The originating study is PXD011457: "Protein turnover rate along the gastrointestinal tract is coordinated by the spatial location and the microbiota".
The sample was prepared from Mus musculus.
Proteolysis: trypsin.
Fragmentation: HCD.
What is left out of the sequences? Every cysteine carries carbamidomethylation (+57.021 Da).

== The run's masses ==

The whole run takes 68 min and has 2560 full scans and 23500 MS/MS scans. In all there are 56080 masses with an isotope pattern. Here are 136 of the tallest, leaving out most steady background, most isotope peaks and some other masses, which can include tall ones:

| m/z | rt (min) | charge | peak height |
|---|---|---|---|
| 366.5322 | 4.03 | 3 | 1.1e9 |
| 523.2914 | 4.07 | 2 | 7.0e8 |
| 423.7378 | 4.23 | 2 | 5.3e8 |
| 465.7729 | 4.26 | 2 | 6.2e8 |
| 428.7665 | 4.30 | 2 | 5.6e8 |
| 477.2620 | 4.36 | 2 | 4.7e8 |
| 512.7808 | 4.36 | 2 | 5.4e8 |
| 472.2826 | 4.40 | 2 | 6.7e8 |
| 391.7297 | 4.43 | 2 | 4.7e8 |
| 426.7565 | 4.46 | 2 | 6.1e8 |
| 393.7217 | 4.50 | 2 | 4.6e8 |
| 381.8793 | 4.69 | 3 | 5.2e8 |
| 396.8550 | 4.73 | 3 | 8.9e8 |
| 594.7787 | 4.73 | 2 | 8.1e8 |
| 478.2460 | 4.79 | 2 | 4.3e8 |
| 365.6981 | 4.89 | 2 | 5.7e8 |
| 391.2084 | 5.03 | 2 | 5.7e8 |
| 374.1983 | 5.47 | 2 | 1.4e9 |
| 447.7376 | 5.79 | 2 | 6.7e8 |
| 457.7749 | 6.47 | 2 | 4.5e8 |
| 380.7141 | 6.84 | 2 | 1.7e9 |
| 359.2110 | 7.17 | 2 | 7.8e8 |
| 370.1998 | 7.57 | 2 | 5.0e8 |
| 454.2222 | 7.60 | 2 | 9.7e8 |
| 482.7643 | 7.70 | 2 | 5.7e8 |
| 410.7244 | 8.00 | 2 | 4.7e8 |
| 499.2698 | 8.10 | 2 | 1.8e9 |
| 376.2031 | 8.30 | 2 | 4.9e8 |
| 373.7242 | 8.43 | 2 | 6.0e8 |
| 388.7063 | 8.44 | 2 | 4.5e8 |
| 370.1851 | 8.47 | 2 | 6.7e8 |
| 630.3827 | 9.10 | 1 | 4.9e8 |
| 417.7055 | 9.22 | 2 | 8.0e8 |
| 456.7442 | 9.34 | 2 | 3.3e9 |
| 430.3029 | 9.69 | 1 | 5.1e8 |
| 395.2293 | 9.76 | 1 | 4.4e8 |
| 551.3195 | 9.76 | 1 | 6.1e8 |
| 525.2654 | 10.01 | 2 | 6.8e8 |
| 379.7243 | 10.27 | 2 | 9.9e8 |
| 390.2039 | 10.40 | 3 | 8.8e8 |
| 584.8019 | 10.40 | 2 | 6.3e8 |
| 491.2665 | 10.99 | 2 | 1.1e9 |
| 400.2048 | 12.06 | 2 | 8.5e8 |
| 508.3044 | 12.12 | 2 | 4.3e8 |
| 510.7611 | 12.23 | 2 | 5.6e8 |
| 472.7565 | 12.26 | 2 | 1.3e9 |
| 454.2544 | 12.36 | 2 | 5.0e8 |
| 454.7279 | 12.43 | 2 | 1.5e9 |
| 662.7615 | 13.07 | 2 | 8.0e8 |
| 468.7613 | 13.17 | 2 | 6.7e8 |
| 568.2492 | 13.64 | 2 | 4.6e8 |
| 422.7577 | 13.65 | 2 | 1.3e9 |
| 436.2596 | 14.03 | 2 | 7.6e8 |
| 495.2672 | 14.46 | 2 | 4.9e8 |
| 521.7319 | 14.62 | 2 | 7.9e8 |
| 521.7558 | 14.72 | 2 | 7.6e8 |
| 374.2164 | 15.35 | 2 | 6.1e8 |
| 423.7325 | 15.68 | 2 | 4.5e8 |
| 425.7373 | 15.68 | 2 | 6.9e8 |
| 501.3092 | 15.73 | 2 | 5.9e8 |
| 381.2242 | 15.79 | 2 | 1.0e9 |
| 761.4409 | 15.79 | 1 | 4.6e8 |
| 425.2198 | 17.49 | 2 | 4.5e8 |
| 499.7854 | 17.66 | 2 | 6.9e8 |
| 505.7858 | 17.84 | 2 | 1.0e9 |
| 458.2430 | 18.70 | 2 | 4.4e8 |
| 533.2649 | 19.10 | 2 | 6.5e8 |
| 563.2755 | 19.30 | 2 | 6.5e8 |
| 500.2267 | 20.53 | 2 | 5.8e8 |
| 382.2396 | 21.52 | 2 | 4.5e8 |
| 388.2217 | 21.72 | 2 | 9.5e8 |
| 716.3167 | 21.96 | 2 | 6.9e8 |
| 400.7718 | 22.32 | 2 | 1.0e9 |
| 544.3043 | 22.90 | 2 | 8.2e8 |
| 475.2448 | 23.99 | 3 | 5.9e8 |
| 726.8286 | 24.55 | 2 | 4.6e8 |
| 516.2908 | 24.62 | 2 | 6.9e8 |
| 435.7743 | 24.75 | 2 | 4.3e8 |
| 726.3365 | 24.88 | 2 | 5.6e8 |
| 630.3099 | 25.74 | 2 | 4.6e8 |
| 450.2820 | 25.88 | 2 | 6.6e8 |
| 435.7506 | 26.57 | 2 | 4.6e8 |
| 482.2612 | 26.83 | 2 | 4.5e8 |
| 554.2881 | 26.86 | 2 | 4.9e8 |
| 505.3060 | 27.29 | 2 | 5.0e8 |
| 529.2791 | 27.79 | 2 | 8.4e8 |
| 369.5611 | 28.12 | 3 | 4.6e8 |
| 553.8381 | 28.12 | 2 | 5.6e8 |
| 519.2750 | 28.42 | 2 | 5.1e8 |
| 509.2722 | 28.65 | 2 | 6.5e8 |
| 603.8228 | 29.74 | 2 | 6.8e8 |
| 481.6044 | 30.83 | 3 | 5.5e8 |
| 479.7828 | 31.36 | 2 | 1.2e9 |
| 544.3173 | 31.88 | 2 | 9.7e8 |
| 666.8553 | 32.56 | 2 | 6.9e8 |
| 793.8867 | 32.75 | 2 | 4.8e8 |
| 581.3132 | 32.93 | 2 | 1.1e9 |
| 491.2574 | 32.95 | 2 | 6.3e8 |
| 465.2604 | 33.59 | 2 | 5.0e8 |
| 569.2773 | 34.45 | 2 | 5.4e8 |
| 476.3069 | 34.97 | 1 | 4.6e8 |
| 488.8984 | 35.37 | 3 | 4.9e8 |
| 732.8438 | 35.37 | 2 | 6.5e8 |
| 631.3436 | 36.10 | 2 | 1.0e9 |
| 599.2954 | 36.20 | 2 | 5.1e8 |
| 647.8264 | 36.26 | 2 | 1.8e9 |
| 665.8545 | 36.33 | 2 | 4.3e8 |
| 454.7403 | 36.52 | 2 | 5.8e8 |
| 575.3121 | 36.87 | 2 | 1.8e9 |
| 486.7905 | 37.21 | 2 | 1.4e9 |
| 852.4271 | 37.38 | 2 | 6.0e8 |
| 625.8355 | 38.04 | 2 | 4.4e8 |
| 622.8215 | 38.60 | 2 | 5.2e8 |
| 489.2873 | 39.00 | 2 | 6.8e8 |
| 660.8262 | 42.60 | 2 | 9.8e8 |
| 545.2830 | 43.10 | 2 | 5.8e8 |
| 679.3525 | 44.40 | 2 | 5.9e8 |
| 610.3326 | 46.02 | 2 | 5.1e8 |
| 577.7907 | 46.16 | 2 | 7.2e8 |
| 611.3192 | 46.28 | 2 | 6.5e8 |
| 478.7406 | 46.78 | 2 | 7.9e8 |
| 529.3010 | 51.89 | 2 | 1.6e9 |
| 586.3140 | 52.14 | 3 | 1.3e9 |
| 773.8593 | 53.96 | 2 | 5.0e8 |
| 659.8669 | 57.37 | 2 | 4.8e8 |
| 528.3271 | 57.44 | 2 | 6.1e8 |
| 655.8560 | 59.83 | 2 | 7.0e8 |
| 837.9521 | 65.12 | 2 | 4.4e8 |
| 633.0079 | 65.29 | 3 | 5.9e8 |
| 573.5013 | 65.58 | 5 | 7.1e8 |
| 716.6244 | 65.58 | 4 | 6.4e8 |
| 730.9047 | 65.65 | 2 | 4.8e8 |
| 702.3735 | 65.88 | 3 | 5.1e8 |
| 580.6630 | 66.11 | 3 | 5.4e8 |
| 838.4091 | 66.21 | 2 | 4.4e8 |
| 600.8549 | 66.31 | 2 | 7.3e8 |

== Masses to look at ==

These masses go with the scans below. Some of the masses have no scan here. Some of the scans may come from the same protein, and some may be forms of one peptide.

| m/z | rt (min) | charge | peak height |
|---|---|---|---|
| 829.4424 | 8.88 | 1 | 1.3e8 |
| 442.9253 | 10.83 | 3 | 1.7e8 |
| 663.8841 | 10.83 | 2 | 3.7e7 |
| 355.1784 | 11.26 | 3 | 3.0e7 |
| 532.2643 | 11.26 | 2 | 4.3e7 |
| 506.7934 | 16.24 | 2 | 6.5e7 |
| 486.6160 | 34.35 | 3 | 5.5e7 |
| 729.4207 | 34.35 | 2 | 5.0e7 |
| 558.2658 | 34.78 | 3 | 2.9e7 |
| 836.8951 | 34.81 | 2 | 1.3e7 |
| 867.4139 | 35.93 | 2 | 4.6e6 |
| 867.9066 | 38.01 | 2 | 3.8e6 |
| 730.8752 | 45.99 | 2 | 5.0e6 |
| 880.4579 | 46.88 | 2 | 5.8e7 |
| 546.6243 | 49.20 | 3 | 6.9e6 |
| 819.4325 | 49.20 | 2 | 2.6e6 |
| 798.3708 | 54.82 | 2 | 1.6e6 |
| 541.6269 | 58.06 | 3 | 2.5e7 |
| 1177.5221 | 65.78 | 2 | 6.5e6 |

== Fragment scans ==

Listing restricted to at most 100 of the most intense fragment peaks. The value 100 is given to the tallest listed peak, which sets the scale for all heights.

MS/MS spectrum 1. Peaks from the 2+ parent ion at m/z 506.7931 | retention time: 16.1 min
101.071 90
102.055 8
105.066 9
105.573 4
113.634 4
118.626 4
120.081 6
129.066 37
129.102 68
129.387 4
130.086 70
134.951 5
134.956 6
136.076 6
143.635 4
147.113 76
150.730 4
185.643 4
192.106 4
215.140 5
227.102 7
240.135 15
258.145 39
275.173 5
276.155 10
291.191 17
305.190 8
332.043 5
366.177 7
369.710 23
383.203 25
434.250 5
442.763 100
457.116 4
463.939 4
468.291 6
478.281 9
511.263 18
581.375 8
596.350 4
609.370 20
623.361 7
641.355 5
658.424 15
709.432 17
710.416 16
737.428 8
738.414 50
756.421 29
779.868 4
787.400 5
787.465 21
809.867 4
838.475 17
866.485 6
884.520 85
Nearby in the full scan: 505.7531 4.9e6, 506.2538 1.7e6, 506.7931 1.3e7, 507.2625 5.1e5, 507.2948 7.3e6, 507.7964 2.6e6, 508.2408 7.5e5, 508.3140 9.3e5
Best candidate: GAPERILEK [99%]
Annotated peaks: a2 at 101.071, E immonium at 102.055, b2 at 129.066, y1-18 at 129.102, y1-17 at 130.086, y1 at 147.113, internal PE at 227.102, y2-18 at 258.145, y2 at 276.155, internal PER at 383.203, y7-17(2+) at 434.250, y7(2+) at 442.763, y8(2+) at 478.281, b5 at 511.263, internal PERIL at 609.370, y5 at 658.424, a7 at 709.432, b7 at 737.428, internal PERILE at 738.414, y6 at 787.465, y7 at 884.520

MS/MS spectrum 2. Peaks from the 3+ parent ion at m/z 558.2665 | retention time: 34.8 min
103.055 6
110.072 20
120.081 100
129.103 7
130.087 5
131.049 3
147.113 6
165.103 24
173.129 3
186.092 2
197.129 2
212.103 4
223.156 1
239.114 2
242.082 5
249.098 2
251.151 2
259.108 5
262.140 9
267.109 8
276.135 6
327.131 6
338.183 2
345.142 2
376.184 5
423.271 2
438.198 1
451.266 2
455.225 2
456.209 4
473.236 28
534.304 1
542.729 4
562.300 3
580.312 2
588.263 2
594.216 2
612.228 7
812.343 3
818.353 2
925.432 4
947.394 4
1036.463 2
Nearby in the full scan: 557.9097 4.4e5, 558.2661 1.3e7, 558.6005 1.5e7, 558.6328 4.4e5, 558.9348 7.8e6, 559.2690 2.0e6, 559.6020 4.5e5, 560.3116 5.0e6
Best candidate: FQLSIHETEDPNDK [99%]
Annotated peaks: H immonium at 110.072, F immonium at 120.081, y1-18 at 129.103, y1-17 at 130.087, y1 at 147.113, internal PN at 212.103, internal IH-28 at 223.156, internal HE-28 at 239.114, internal HE-18 at 249.098, internal IH at 251.151, b2-17 at 259.108, y2 at 262.140, internal HE at 267.109, b2 at 276.135, internal DPN at 327.131, internal SIH at 338.183, y3 at 376.184, internal LSIH at 451.266, y4-18 at 455.225, y4-17 at 456.209, y4 at 473.236, y9(2+) at 542.729, y5 at 588.263, y7 at 818.353, y8 at 947.394

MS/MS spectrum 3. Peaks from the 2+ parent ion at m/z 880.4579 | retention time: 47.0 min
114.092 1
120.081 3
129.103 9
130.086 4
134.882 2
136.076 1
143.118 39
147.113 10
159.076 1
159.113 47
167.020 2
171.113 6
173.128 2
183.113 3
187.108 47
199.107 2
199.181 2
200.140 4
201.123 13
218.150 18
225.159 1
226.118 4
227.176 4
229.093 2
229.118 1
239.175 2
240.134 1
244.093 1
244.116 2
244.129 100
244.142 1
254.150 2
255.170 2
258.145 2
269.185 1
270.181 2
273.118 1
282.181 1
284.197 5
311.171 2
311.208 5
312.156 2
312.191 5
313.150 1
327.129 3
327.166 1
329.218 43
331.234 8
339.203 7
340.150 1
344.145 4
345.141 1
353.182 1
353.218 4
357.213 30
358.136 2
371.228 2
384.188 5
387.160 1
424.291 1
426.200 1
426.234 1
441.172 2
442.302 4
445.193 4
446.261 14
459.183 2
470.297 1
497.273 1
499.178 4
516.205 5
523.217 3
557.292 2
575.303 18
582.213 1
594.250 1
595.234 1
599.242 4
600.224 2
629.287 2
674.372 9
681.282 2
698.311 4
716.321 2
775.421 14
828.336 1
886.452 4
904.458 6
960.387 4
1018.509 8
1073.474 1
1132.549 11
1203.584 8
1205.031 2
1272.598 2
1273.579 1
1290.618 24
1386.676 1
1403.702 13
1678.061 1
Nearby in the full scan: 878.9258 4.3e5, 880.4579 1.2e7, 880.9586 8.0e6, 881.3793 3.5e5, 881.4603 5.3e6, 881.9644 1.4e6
Best candidate: SVGIISANNETVEDIAK [99%]
Annotated peaks: y1-18 at 129.103, y1-17 at 130.086, internal GI-28 at 143.118, y1 at 147.113, internal SA at 159.076, a2 at 159.113, internal GI at 171.113, b2 at 187.108, internal II-28 at 199.181, y2-18 at 200.140, y2-17 at 201.123, y2 at 218.150, b3-18 at 226.118, internal II at 227.176, internal NN at 229.093, internal VE at 229.118, internal NE at 244.093, b3 at 244.129, internal VGI at 270.181, internal SAN at 273.118, internal GII at 284.197, internal NET-18 at 327.129, a4 at 329.218, y3 at 331.234, b4-18 at 339.203, internal VED at 344.145, internal NET at 345.141, b4 at 357.213, internal NNE at 358.136, internal GIIS at 371.228, internal SANN at 387.160, a5 at 442.302, internal TVED at 445.193, y4 at 446.261, internal NNET at 459.183, b5 at 470.297, y5-18 at 557.292, y5 at 575.303, y6 at 674.372, y7 at 775.421, y8-18 at 886.452, y8 at 904.458, y9 at 1018.509, y10 at 1132.549, y11 at 1203.584, y12-18 at 1272.598, y12 at 1290.618, y13-17 at 1386.676, y13 at 1403.702

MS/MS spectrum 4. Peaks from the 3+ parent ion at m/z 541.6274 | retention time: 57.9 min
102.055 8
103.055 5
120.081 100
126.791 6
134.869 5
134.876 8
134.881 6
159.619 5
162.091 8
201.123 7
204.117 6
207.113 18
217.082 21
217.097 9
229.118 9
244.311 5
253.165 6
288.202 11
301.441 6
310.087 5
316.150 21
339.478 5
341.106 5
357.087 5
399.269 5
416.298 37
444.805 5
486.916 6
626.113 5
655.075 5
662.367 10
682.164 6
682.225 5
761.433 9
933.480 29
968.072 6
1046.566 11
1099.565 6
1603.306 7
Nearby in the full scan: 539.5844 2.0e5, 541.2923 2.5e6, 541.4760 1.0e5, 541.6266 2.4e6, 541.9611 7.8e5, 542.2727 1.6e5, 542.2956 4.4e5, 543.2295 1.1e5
Best candidate: FSEVILGDVMDIRK selected as M+1 [90%]
Annotated peaks: E immonium at 102.055, F immonium at 120.081, internal EV-28 at 201.123, a2 at 207.113, internal SE at 217.082, b2-18 at 217.097, internal EV at 229.118, internal SEV at 316.150, y3-17 at 399.269, y3 at 416.298, y5 at 662.367, y6 at 761.433, y8 at 933.480, y9 at 1046.566

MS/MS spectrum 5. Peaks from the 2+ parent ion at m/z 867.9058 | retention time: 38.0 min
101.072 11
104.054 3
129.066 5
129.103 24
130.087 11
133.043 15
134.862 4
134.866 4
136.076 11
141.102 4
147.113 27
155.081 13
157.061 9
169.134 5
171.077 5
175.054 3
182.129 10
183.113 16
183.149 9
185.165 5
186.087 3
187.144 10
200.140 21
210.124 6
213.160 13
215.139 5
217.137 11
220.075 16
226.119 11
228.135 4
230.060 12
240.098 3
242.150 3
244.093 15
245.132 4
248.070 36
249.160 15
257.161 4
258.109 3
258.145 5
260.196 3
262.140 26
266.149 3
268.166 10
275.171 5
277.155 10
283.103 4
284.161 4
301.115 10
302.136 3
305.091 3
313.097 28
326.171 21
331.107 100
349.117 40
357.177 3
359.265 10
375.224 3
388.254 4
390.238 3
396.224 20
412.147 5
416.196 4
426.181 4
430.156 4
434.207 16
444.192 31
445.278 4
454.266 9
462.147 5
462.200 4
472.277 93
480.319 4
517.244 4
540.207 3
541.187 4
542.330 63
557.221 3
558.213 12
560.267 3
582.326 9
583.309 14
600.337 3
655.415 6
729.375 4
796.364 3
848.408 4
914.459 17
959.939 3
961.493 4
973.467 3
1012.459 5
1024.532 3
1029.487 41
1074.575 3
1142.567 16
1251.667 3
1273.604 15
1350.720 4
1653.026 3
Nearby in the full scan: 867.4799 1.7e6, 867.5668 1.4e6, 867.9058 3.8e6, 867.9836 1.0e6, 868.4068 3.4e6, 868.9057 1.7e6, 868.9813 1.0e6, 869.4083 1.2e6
Best candidate: CSTIMIN[+0.9840]GQEQPLDK [99%]
Annotated peaks: Q immonium at 101.072, M immonium at 104.054, y1-18 at 129.103, y1-17 at 130.087, a1 at 133.043, y1 at 147.113, internal GQ at 186.087, internal TI-28 at 187.144, internal TI at 215.139, internal IM-28 at 217.137, a2 at 220.075, internal QP at 226.119, b2-18 at 230.060, internal QE-18 at 240.098, internal IM at 245.132, b2 at 248.070, internal QE at 258.109, y2 at 262.140, internal N[+0.9840]GQ at 301.115, internal PLD at 326.171, b3-18 at 331.107, b3 at 349.117, y3 at 375.224, internal N[+0.9840]GQE at 430.156, a4 at 434.207, b4-18 at 444.192, y4-18 at 454.266, b4 at 462.200, y4 at 472.277, y5-18 at 582.326, y5-17 at 583.309, y5 at 600.337, y6 at 729.375, y8 at 914.459, y9-17 at 1012.459, y9 at 1029.487, y10 at 1142.567, y11 at 1273.604

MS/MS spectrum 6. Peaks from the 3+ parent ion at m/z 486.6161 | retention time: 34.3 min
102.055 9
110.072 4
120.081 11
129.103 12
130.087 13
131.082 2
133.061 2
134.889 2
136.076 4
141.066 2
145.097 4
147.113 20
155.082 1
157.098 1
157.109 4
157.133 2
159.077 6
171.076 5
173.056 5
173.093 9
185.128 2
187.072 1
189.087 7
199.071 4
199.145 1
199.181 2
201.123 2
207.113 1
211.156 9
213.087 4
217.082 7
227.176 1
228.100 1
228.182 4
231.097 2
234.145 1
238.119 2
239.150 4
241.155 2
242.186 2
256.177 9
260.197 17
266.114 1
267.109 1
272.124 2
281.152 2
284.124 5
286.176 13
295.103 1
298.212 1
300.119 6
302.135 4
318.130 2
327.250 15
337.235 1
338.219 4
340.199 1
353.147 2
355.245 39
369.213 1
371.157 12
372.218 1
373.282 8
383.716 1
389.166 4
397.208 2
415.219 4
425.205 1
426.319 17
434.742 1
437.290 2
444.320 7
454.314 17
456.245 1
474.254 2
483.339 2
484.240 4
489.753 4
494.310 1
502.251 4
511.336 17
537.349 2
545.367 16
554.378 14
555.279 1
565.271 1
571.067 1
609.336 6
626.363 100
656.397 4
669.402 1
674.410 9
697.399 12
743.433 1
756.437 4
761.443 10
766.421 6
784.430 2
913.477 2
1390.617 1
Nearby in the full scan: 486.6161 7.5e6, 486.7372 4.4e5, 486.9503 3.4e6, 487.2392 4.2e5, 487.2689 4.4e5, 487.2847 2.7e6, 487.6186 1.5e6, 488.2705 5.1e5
Best candidate: RVVVGDASETALLK [99%]
Annotated peaks: E immonium at 102.055, b2-17(2+) at 120.081, y1-18 at 129.103, y1-17 at 130.087, internal AS-28 at 131.082, internal AS-18 at 141.066, internal TA-28 at 145.097, y1 at 147.113, internal TA-18 at 155.082, internal VG at 157.098, internal AL-28 at 157.133, internal AS at 159.077, internal GD at 173.056, internal TA at 173.093, internal AL at 185.128, internal DA at 187.072, internal SE-28 at 189.087, internal SE-18 at 199.071, internal VV at 199.145, internal LL-28 at 199.181, internal ET-18 at 213.087, internal SE at 217.082, internal LL at 227.176, a2 at 228.182, internal ET at 231.097, b2-17 at 239.150, y2-18 at 242.186, b2 at 256.177, y2 at 260.197, internal VGD at 272.124, internal ETA-18 at 284.124, internal TAL at 286.176, internal VVV at 298.212, internal SET-18 at 300.119, internal ETA at 302.135, internal SET at 318.130, a3 at 327.250, b3-18 at 337.235, b3-17 at 338.219, b7-18(2+) at 340.199, b3 at 355.245, y7-18(2+) at 372.218, y3 at 373.282, b8-18(2+) at 383.716, internal ASET at 389.166, internal ETAL at 415.219, a4 at 426.319, b4-17 at 437.290, y4 at 444.320, b4 at 454.314, y9(2+) at 474.254, a5 at 483.339, b5-17 at 494.310, b5 at 511.336, y5 at 545.367, b6-17 at 609.336, b6 at 626.363, y6-18 at 656.397, a7 at 669.402, y6 at 674.410, b7 at 697.399, y7-18 at 743.433, a8 at 756.437, y7 at 761.443, b8-18 at 766.421, b8 at 784.430, b9 at 913.477

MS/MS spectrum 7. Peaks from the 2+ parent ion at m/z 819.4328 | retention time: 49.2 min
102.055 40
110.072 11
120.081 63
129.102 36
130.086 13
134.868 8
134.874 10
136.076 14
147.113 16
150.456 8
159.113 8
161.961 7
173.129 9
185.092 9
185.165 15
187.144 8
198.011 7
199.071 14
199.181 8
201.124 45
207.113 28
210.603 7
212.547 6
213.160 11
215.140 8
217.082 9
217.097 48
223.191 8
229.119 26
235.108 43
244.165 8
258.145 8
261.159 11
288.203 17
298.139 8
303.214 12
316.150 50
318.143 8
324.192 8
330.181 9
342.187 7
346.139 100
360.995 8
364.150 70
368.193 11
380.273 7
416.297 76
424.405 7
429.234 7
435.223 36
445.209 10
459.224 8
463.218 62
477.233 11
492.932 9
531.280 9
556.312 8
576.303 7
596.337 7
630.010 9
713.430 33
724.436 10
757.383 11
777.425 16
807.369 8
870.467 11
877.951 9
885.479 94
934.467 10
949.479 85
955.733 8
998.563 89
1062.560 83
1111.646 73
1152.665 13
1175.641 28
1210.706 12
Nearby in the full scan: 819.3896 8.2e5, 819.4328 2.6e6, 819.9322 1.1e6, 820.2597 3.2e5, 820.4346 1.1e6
Best candidate: FSEVILGDVM[+15.9949]DIRK [99%]
Annotated peaks: E immonium at 102.055, F immonium at 120.081, y1-18 at 129.102, y1-17 at 130.086, y1 at 147.113, internal VI-28 at 185.165, internal SE-18 at 199.071, internal EV-28 at 201.124, a2 at 207.113, internal VI at 213.160, internal SE at 217.082, b2-18 at 217.097, internal EV at 229.119, b2 at 235.108, internal SEV-18 at 298.139, y2 at 303.214, internal SEV at 316.150, b3-18 at 346.139, b3 at 364.150, y3 at 416.297, internal SEVI at 429.234, a4 at 435.223, b4-18 at 445.209, b4 at 463.218, b5 at 576.303, y6-64 at 713.430, y6 at 777.425, y8-64 at 885.479, y8 at 949.479, y9-64 at 998.563, y9 at 1062.560, y10-64 at 1111.646, y10 at 1175.641, y11-64 at 1210.706

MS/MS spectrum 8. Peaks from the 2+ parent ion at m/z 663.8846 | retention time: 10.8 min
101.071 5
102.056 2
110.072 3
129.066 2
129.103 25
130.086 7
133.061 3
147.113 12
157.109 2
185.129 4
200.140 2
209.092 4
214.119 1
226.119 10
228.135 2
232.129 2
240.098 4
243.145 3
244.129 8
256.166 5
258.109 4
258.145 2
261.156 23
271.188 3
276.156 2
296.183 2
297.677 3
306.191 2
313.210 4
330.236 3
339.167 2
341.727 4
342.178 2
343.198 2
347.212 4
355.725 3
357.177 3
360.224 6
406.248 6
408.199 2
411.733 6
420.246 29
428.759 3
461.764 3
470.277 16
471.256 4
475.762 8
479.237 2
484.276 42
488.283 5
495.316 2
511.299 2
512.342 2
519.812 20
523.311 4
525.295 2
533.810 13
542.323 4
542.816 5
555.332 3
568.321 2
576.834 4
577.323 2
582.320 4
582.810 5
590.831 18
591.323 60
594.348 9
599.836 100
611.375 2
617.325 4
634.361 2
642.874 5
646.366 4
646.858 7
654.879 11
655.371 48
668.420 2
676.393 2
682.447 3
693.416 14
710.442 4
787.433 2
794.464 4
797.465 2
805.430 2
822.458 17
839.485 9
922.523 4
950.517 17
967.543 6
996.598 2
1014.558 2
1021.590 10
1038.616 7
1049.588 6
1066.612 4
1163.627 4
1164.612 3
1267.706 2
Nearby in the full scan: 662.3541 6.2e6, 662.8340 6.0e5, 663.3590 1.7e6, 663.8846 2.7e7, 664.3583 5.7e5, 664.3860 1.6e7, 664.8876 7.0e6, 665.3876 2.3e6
Best candidate: RRNIAVEQVNK [99%]
Annotated peaks: Q immonium at 101.071, E immonium at 102.056, y1-18 at 129.103, y1-17 at 130.086, y1 at 147.113, internal IA at 185.129, internal NI-28 at 200.140, internal VN at 214.119, internal NI at 228.135, internal EQ-18 at 240.098, y2-18 at 243.145, y2-17 at 244.129, internal EQ at 258.109, y2 at 261.156, b2-17 at 296.183, b5-17(2+) at 297.677, b5(2+) at 306.191, b2 at 313.210, internal VEQ-18 at 339.167, internal QVN at 342.178, y3-17 at 343.198, b6-17(2+) at 347.212, b6(2+) at 355.725, internal VEQ at 357.177, y3 at 360.224, b7-17(2+) at 411.733, b7(2+) at 420.246, y4-17 at 471.256, b8-17(2+) at 475.762, b8(2+) at 484.276, y4 at 488.283, b4-17 at 523.311, b9-17(2+) at 525.295, b9(2+) at 533.810, y10-18(2+) at 576.834, y10-17(2+) at 577.323, b10-17(2+) at 582.320, b10(2+) at 590.831, b5-17 at 594.348, b5 at 611.375, y5 at 617.325, parent-18(2+) at 654.879, parent-17(2+) at 655.371, a6 at 682.447, b6-17 at 693.416, b6 at 710.442, y7 at 787.433, b7-17 at 822.458, b7 at 839.485, b8-17 at 950.517, b8 at 967.543, y9 at 1014.558, a9 at 1038.616, b9-17 at 1049.588, b9 at 1066.612, b10-17 at 1163.627

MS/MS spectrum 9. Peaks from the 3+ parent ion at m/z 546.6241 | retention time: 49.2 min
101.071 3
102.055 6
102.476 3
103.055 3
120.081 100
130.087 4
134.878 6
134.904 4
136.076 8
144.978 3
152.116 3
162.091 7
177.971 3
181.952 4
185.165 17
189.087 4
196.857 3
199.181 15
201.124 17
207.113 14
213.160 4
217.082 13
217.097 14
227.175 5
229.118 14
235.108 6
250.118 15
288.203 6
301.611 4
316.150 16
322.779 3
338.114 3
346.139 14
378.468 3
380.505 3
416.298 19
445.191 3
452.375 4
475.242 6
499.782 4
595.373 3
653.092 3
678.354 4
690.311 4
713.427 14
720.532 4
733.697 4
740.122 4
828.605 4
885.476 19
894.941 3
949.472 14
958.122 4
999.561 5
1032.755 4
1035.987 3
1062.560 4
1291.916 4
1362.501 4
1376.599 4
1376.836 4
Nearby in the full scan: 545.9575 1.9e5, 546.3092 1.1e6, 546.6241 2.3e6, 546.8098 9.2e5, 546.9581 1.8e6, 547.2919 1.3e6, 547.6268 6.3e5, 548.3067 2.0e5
The same neutral mass as scan 7, at another charge and at about the same time. Shared peaks include scan 7's b2, y3, y8 and y9.
Best candidate: FSEVILGDVM[+15.9949]DIRK [90%]
Annotated peaks: E immonium at 102.055, F immonium at 120.081, y1-17 at 130.087, a2 at 207.113, b2-18 at 217.097, b2 at 235.108, internal SEV at 316.150, b3-18 at 346.139, y3 at 416.298, y8(2+) at 475.242, y5 at 678.354, y6-64 at 713.427, y8-64 at 885.476, y8 at 949.472, y9 at 1062.560

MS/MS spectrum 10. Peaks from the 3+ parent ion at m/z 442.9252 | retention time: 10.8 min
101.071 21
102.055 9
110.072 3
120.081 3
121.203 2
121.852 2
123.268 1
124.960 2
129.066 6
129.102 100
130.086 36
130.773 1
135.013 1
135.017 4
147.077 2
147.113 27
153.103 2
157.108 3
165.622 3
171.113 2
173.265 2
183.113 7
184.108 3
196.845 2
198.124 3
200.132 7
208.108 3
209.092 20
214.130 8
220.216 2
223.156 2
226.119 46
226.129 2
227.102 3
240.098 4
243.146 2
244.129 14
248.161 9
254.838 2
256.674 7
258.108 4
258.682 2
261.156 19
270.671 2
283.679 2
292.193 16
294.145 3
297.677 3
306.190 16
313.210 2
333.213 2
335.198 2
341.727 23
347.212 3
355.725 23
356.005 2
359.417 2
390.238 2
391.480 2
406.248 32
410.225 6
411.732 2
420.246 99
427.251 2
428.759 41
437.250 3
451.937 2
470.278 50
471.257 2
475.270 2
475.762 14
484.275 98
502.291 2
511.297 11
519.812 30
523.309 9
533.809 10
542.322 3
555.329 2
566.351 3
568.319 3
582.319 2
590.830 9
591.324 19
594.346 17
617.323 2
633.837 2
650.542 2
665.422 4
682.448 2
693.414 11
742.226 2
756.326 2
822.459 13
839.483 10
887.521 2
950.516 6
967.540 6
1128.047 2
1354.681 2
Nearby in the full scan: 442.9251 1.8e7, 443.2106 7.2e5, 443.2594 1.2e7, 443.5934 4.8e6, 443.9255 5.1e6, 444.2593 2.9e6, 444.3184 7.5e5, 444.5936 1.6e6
The same neutral mass as scan 8, at another charge and at about the same time. Shared peaks include that scan's b7(2+), b8, b8(2+), b9(2+), b10(2+), y1, y2 and y5.
Best candidate: RRNIAVEQVNK [99%]
Annotated peaks: Q immonium at 101.071, E immonium at 102.055, y1-18 at 129.102, y1-17 at 130.086, y1 at 147.113, b2(2+) at 157.108, internal AV at 171.113, b3(2+) at 214.130, internal EQ-18 at 240.098, y2-18 at 243.146, y2-17 at 244.129, internal EQ at 258.108, y2 at 261.156, b4(2+) at 270.671, b5-17(2+) at 297.677, b5(2+) at 306.190, b2 at 313.210, b6-17(2+) at 347.212, b6(2+) at 355.725, b3-17 at 410.225, b7-17(2+) at 411.732, b7(2+) at 420.246, b3 at 427.251, parent-17(3+) at 437.250, y4-17 at 471.257, b8-18(2+) at 475.270, b8-17(2+) at 475.762, b8(2+) at 484.275, b4-17 at 523.309, b9(2+) at 533.809, b10-17(2+) at 582.319, b10(2+) at 590.830, b5-17 at 594.346, y5 at 617.323, b6-17 at 693.414, b7-17 at 822.459, b7 at 839.483, b8-17 at 950.516, b8 at 967.540

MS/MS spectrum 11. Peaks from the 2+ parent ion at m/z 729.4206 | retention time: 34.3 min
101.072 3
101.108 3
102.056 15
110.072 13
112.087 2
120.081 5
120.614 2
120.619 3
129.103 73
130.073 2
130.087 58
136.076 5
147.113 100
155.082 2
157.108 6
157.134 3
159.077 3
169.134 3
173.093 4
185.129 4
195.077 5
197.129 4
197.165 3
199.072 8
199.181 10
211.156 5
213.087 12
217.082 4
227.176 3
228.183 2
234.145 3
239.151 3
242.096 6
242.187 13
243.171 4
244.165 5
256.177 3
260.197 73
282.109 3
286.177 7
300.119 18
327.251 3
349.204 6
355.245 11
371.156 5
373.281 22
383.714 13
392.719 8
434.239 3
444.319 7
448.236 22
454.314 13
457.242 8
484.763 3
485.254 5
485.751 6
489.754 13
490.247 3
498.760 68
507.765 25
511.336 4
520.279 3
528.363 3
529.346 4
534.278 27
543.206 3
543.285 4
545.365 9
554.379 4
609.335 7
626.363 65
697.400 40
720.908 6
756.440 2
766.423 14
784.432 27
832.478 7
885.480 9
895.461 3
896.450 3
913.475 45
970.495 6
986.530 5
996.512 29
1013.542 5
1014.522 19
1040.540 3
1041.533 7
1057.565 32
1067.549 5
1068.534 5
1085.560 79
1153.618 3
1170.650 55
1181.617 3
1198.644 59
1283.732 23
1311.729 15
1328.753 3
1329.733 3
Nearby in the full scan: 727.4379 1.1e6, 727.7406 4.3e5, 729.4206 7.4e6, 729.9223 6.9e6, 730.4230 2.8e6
Same neutral mass as scan 6, at another charge and at about the same time. Recurring here: that scan's b7, b8, b9, y1, y2, y3, y4 and y5.
Best candidate: RVVVGDASETALLK [99%]
Annotated peaks: K immonium at 101.108, E immonium at 102.056, R-17 immonium at 112.087, y1-18 at 129.103, y1-17 at 130.087, y1 at 147.113, internal TA-18 at 155.082, internal AL-28 at 157.134, internal AS at 159.077, internal TA at 173.093, internal AL at 185.129, internal SE-18 at 199.072, internal LL-28 at 199.181, internal SE at 217.082, internal LL at 227.176, a2 at 228.183, b2-17 at 239.151, y2-18 at 242.187, y2-17 at 243.171, b2 at 256.177, y2 at 260.197, internal TAL at 286.177, a3 at 327.251, b7(2+) at 349.204, b3 at 355.245, y3 at 373.281, b8-18(2+) at 383.714, b8(2+) at 392.719, y4 at 444.319, b9-18(2+) at 448.236, b4 at 454.314, b9(2+) at 457.242, b10-18(2+) at 498.760, b10(2+) at 507.765, b5 at 511.336, b11-18(2+) at 534.278, b11(2+) at 543.285, y5 at 545.365, b6-17 at 609.335, b6 at 626.363, b7 at 697.400, parent-17(2+) at 720.908, a8 at 756.440, b8-18 at 766.423, b8 at 784.432, y8 at 832.478, a9 at 885.480, b9-18 at 895.461, b9-17 at 896.450, b9 at 913.475, a10 at 986.530, b10-18 at 996.512, b10 at 1014.522, a11 at 1057.565, b11-18 at 1067.549, b11-17 at 1068.534, b11 at 1085.560, a12 at 1170.650, b12-17 at 1181.617, b12 at 1198.644, y13-18 at 1283.732, b13 at 1311.729

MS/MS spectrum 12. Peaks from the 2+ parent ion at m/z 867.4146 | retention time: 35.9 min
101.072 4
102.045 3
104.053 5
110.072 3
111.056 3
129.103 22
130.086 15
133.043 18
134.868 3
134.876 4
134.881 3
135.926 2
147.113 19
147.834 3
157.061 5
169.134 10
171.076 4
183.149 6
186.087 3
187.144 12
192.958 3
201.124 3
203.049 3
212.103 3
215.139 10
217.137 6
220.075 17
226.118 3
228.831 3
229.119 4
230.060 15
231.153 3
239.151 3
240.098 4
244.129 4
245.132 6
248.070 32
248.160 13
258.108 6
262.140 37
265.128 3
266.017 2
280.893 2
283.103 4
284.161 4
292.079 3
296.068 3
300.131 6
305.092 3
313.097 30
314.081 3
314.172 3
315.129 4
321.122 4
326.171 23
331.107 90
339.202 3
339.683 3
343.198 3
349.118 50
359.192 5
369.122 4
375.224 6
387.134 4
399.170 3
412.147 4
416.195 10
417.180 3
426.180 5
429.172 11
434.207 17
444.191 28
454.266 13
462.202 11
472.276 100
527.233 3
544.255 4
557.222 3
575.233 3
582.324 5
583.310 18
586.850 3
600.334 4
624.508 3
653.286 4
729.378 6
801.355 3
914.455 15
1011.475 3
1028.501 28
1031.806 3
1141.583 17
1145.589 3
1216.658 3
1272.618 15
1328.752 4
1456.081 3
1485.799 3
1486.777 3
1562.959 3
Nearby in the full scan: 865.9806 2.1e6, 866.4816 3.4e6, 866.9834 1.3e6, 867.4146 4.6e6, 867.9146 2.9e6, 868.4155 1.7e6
Compared with scan 5, the neutral mass is about 0.98 Da lighter. Shared peaks include scan 5's b4, y1, y2, y3, y4, y5, y6 and y8. Moved by the same mass: scan 5's y9 to 1028.501, y10 to 1141.583, y11 to 1272.618.
Best candidate: CSTIMINGQEQPLDK [99%]
Annotated peaks: Q immonium at 101.072, M immonium at 104.053, y1-18 at 129.103, y1-17 at 130.086, a1 at 133.043, y1 at 147.113, internal GQ at 186.087, internal TI-28 at 187.144, internal LD-28 at 201.124, internal TI at 215.139, internal IM-28 at 217.137, a2 at 220.075, internal QP at 226.118, internal LD at 229.119, b2-18 at 230.060, internal QE-18 at 240.098, y2-18 at 244.129, internal IM at 245.132, b2 at 248.070, internal QE at 258.108, y2 at 262.140, internal NGQ at 300.131, internal GQE at 315.129, a3 at 321.122, internal PLD at 326.171, b3-18 at 331.107, internal QPL at 339.202, b3 at 349.118, y3 at 375.224, internal MING at 416.195, internal NGQE at 429.172, a4 at 434.207, b4-18 at 444.191, y4-18 at 454.266, b4 at 462.202, y4 at 472.276, b5-18 at 575.233, y5-18 at 582.324, y5-17 at 583.310, y5 at 600.334, y6 at 729.378, y8 at 914.455, y9-17 at 1011.475, y9 at 1028.501, y10 at 1141.583, y11 at 1272.618

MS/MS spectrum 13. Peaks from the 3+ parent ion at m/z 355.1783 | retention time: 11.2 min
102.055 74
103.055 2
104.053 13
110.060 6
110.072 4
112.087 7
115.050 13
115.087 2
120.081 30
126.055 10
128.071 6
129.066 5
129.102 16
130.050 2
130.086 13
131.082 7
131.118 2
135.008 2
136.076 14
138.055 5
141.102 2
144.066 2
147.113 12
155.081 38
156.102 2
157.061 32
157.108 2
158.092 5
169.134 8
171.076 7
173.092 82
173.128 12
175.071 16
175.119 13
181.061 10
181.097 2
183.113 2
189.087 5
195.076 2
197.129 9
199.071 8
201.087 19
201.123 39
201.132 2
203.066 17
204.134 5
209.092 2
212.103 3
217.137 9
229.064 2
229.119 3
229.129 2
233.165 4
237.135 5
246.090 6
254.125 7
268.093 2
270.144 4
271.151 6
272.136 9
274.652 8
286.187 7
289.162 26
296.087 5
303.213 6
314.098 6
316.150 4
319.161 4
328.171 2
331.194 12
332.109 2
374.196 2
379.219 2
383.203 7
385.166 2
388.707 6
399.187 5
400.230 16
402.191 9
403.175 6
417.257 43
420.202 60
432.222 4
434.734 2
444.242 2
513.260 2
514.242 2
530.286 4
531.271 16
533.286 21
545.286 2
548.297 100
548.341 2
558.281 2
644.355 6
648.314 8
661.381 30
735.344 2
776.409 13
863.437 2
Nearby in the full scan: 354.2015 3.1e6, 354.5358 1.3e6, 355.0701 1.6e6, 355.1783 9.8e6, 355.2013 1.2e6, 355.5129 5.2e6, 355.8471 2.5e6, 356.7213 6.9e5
Best candidate: AESDIMNRK [99%]
Annotated peaks: E immonium at 102.055, M immonium at 104.053, R-17 immonium at 112.087, y1-18 at 129.102, y1-17 at 130.086, y1 at 147.113, a2 at 173.092, b2 at 201.087, y4(2+) at 274.652, y2-17 at 286.187, y2 at 303.213, internal ESD-18 at 314.098, internal SDI at 316.150, y5(2+) at 331.194, internal ESD at 332.109, y6(2+) at 388.707, y3-17 at 400.230, internal MNR at 402.191, y3 at 417.257, y7(2+) at 432.222, y4-18 at 530.286, y4-17 at 531.271, y4 at 548.297, y5-17 at 644.355, y5 at 661.381, y6 at 776.409, y7 at 863.437

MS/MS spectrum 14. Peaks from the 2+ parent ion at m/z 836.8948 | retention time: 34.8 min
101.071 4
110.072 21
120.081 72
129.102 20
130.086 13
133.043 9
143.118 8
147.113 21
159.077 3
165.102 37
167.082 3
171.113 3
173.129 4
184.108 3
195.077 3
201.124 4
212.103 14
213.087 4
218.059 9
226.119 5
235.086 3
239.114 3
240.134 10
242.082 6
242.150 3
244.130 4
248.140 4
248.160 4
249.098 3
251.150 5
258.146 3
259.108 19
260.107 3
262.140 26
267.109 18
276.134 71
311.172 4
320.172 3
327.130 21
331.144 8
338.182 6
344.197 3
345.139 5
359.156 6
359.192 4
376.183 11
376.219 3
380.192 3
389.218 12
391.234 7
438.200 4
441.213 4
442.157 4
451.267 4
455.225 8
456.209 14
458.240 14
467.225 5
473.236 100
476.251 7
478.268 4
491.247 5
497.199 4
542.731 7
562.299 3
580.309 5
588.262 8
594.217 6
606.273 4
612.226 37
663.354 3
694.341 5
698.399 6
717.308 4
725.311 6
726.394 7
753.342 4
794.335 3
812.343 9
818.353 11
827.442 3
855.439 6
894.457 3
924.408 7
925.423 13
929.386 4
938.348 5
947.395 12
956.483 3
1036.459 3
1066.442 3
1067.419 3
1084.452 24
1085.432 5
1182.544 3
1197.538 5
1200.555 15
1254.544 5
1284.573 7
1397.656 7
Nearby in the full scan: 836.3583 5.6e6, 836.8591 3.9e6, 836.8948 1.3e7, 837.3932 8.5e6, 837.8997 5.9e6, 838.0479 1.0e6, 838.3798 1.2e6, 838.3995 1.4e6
Same neutral mass as scan 2, at another charge and at about the same time. Recurring here: that scan's y1, y2, y3, y4, y5, y7, y8 and y9(2+).
Best candidate: FQLSIHETEDPNDK [99%]
Annotated peaks: Q immonium at 101.071, H immonium at 110.072, F immonium at 120.081, y1-18 at 129.102, y1-17 at 130.086, y1 at 147.113, internal LS-28 at 173.129, internal PN-28 at 184.108, internal LS at 201.124, internal PN at 212.103, internal DP at 213.087, internal HE-28 at 239.114, internal QL at 242.150, y2-18 at 244.130, a2 at 248.140, internal HE-18 at 249.098, internal IH at 251.150, b2-17 at 259.108, y2 at 262.140, internal HE at 267.109, b2 at 276.134, internal SIH-18 at 320.172, internal DPN at 327.130, internal SIH at 338.182, y3-17 at 359.156, y3 at 376.183, internal IHE at 380.192, b3 at 389.218, internal DPND at 442.157, internal LSIH at 451.267, y4-18 at 455.225, y4-17 at 456.209, b4-18 at 458.240, internal SIHE at 467.225, y4 at 473.236, b4 at 476.251, internal HETE at 497.199, y9(2+) at 542.731, y5 at 588.262, a6 at 698.399, y6 at 717.308, b6 at 726.394, y7 at 818.353, a7 at 827.442, b7 at 855.439, y8-18 at 929.386, y8 at 947.395, b8 at 956.483, y9-18 at 1066.442, y9-17 at 1067.419, y9 at 1084.452, b10-18 at 1182.544, y10 at 1197.538, b10 at 1200.555, y11 at 1284.573, y12 at 1397.656

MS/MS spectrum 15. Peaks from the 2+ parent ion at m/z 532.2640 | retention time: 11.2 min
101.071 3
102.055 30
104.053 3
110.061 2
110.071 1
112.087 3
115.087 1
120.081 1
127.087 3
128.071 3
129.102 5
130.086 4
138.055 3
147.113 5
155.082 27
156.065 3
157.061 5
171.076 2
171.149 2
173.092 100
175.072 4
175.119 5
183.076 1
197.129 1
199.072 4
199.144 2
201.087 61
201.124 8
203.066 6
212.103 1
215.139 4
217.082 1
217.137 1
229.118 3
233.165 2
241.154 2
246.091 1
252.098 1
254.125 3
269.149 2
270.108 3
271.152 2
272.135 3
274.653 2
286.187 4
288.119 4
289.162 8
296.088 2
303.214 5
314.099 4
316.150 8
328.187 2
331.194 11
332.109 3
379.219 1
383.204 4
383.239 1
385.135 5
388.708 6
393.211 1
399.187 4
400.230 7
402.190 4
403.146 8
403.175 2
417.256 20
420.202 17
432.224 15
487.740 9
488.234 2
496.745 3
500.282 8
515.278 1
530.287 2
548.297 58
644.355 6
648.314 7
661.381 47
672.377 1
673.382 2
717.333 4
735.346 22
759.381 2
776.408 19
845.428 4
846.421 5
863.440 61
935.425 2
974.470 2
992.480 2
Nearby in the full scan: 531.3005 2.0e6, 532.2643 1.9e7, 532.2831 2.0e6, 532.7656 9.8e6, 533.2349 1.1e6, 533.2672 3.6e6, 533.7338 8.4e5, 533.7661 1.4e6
The same neutral mass as scan 13, at another charge and at about the same time. The peaks in common include scan 13's y4, y4(2+), y5, y5(2+), y6, y6(2+), y7 and y7(2+).
Best candidate: AESDIMNRK [99%]
Annotated peaks: E immonium at 102.055, M immonium at 104.053, R-17 immonium at 112.087, y1-18 at 129.102, y1-17 at 130.086, y1 at 147.113, a2 at 173.092, internal SD-28 at 175.072, b2-18 at 183.076, internal ES-18 at 199.072, b2 at 201.087, internal DI-28 at 201.124, internal SD at 203.066, internal ES at 217.082, internal DI at 229.118, internal MN at 246.091, b3-18 at 270.108, internal NR at 271.152, y4(2+) at 274.653, y2-17 at 286.187, b3 at 288.119, y2 at 303.214, internal ESD-18 at 314.099, internal SDI at 316.150, y5(2+) at 331.194, internal ESD at 332.109, b4-18 at 385.135, y6(2+) at 388.708, y3-17 at 400.230, internal MNR at 402.190, b4 at 403.146, y3 at 417.256, y7(2+) at 432.224, y8-18(2+) at 487.740, y8-17(2+) at 488.234, y8(2+) at 496.745, internal IMNR at 515.278, y4-18 at 530.287, y4 at 548.297, y5-17 at 644.355, y5 at 661.381, y6-17 at 759.381, y6 at 776.408, y7-18 at 845.428, y7-17 at 846.421, y7 at 863.440, y8-18 at 974.470, y8 at 992.480

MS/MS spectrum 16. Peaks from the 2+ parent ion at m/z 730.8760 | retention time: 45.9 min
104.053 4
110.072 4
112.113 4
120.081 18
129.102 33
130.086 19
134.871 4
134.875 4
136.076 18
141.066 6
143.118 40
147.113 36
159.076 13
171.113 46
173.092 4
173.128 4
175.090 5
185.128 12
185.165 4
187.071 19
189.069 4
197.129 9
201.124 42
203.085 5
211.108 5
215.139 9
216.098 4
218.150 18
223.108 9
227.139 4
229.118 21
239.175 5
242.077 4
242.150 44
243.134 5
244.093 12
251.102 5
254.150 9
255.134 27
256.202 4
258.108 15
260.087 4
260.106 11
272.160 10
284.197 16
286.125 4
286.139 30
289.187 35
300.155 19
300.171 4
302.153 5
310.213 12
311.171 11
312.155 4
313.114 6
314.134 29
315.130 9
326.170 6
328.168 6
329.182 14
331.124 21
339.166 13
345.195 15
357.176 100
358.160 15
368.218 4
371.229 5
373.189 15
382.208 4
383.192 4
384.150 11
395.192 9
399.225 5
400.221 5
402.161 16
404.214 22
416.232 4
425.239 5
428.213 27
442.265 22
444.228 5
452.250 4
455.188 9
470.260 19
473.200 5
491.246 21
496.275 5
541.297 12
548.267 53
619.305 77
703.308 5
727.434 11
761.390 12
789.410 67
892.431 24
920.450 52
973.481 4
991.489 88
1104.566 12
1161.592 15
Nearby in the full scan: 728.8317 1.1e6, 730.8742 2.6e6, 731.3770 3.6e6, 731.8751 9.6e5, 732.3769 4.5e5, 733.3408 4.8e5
Best candidate: ADIGIAMGIAGSDAAK [99%]
Annotated peaks: M immonium at 104.053, y1-18 at 129.102, y1-17 at 130.086, internal IG-28 at 143.118, y1 at 147.113, a2 at 159.076, internal IG at 171.113, internal AM-28 at 175.090, internal IA at 185.128, b2 at 187.071, internal MG at 189.069, y2-17 at 201.124, internal AM at 203.085, internal AGS at 216.098, y2 at 218.150, internal DI at 229.118, internal GSD-18 at 242.077, internal GIA at 242.150, internal DAA at 258.108, internal GSD at 260.087, internal AMG at 260.106, a3 at 272.160, internal IGI at 284.197, internal DIG at 286.139, y3 at 289.187, b3 at 300.155, internal MGI at 302.153, a4 at 329.182, internal AGSD at 331.124, b4-18 at 339.166, b4 at 357.176, internal GIAM at 373.189, internal DIGI at 399.225, y4 at 404.214, a5 at 442.265, b5-18 at 452.250, b5 at 470.260, y5 at 491.246, b6 at 541.297, y6 at 548.267, y7 at 619.305, y9 at 789.410, y10 at 920.450, y11-18 at 973.481, y11 at 991.489, y12 at 1104.566, y13 at 1161.592

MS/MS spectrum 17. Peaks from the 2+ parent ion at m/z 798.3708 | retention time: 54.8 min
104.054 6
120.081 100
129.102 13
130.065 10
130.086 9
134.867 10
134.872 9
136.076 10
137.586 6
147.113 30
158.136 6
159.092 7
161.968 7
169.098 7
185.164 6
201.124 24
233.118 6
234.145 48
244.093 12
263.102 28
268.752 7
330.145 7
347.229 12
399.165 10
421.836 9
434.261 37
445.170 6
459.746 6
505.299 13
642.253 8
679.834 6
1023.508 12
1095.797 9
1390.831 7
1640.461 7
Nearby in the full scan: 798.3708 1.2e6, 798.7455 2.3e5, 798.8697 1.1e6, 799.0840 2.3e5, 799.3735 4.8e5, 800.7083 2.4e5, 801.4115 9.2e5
Best candidate: [-17.0265]-QAFDQSSGTWASLSK [99%]
Annotated peaks: F immonium at 120.081, y1-18 at 129.102, y1-17 at 130.086, y1 at 147.113, W immonium at 159.092, internal SL at 201.124, y2 at 234.145, internal DQ at 244.093, internal FD at 263.102, b3 at 330.145, y3 at 347.229, y4 at 434.261, b4 at 445.170, y5 at 505.299, b6-18 at 642.253, y10 at 1023.508

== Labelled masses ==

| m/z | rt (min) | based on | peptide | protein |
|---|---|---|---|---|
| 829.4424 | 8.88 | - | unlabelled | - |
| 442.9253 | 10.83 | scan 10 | RRNIAVEQVNK | Atp12a |
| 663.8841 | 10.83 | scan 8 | RRNIAVEQVNK | Atp12a |
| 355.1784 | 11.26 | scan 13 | AESDIMNRK | Atp12a |
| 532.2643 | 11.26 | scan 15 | AESDIMNRK | Atp12a |
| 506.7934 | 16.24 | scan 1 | GAPERILEK | Atp12a |
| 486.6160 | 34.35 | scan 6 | RVVVGDASETALLK | Atp12a |
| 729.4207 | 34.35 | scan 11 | RVVVGDASETALLK | Atp12a |
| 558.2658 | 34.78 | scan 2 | FQLSIHETEDPNDK | Atp12a |
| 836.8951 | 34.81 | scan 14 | FQLSIHETEDPNDK | Atp12a |
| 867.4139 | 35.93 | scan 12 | CSTIMINGQEQPLDK | Atp12a |
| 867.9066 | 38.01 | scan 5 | CSTIMIN[+0.9840]GQEQPLDK | Atp12a |
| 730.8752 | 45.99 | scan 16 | ADIGIAMGIAGSDAAK | Atp12a |
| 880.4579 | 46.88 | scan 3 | SVGIISANNETVEDIAK | Atp12a |
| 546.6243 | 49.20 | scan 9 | FSEVILGDVM[+15.9949]DIRK | Atp12a |
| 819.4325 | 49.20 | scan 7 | FSEVILGDVM[+15.9949]DIRK | Atp12a |
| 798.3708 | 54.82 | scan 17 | [-17.0265]-QAFDQSSGTWASLSK | Atp12a |
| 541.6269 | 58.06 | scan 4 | FSEVILGDVMDIRK selected as M+1 | Atp12a |
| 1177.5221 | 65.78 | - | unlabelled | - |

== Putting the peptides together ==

- Scans 1, 2, 3, 4, 5, 6, 7, 8, 9, 10, 11, 12, 13, 14, 15, 16 and 17: 10 peptides of Potassium-transporting ATPase alpha chain 2 (Atp12a, Q9Z1W8). These scans cover residues 420-434, 456-483, 499-512, 520-543, 641-668, 739-754 and 838-846 of its 1035 residues.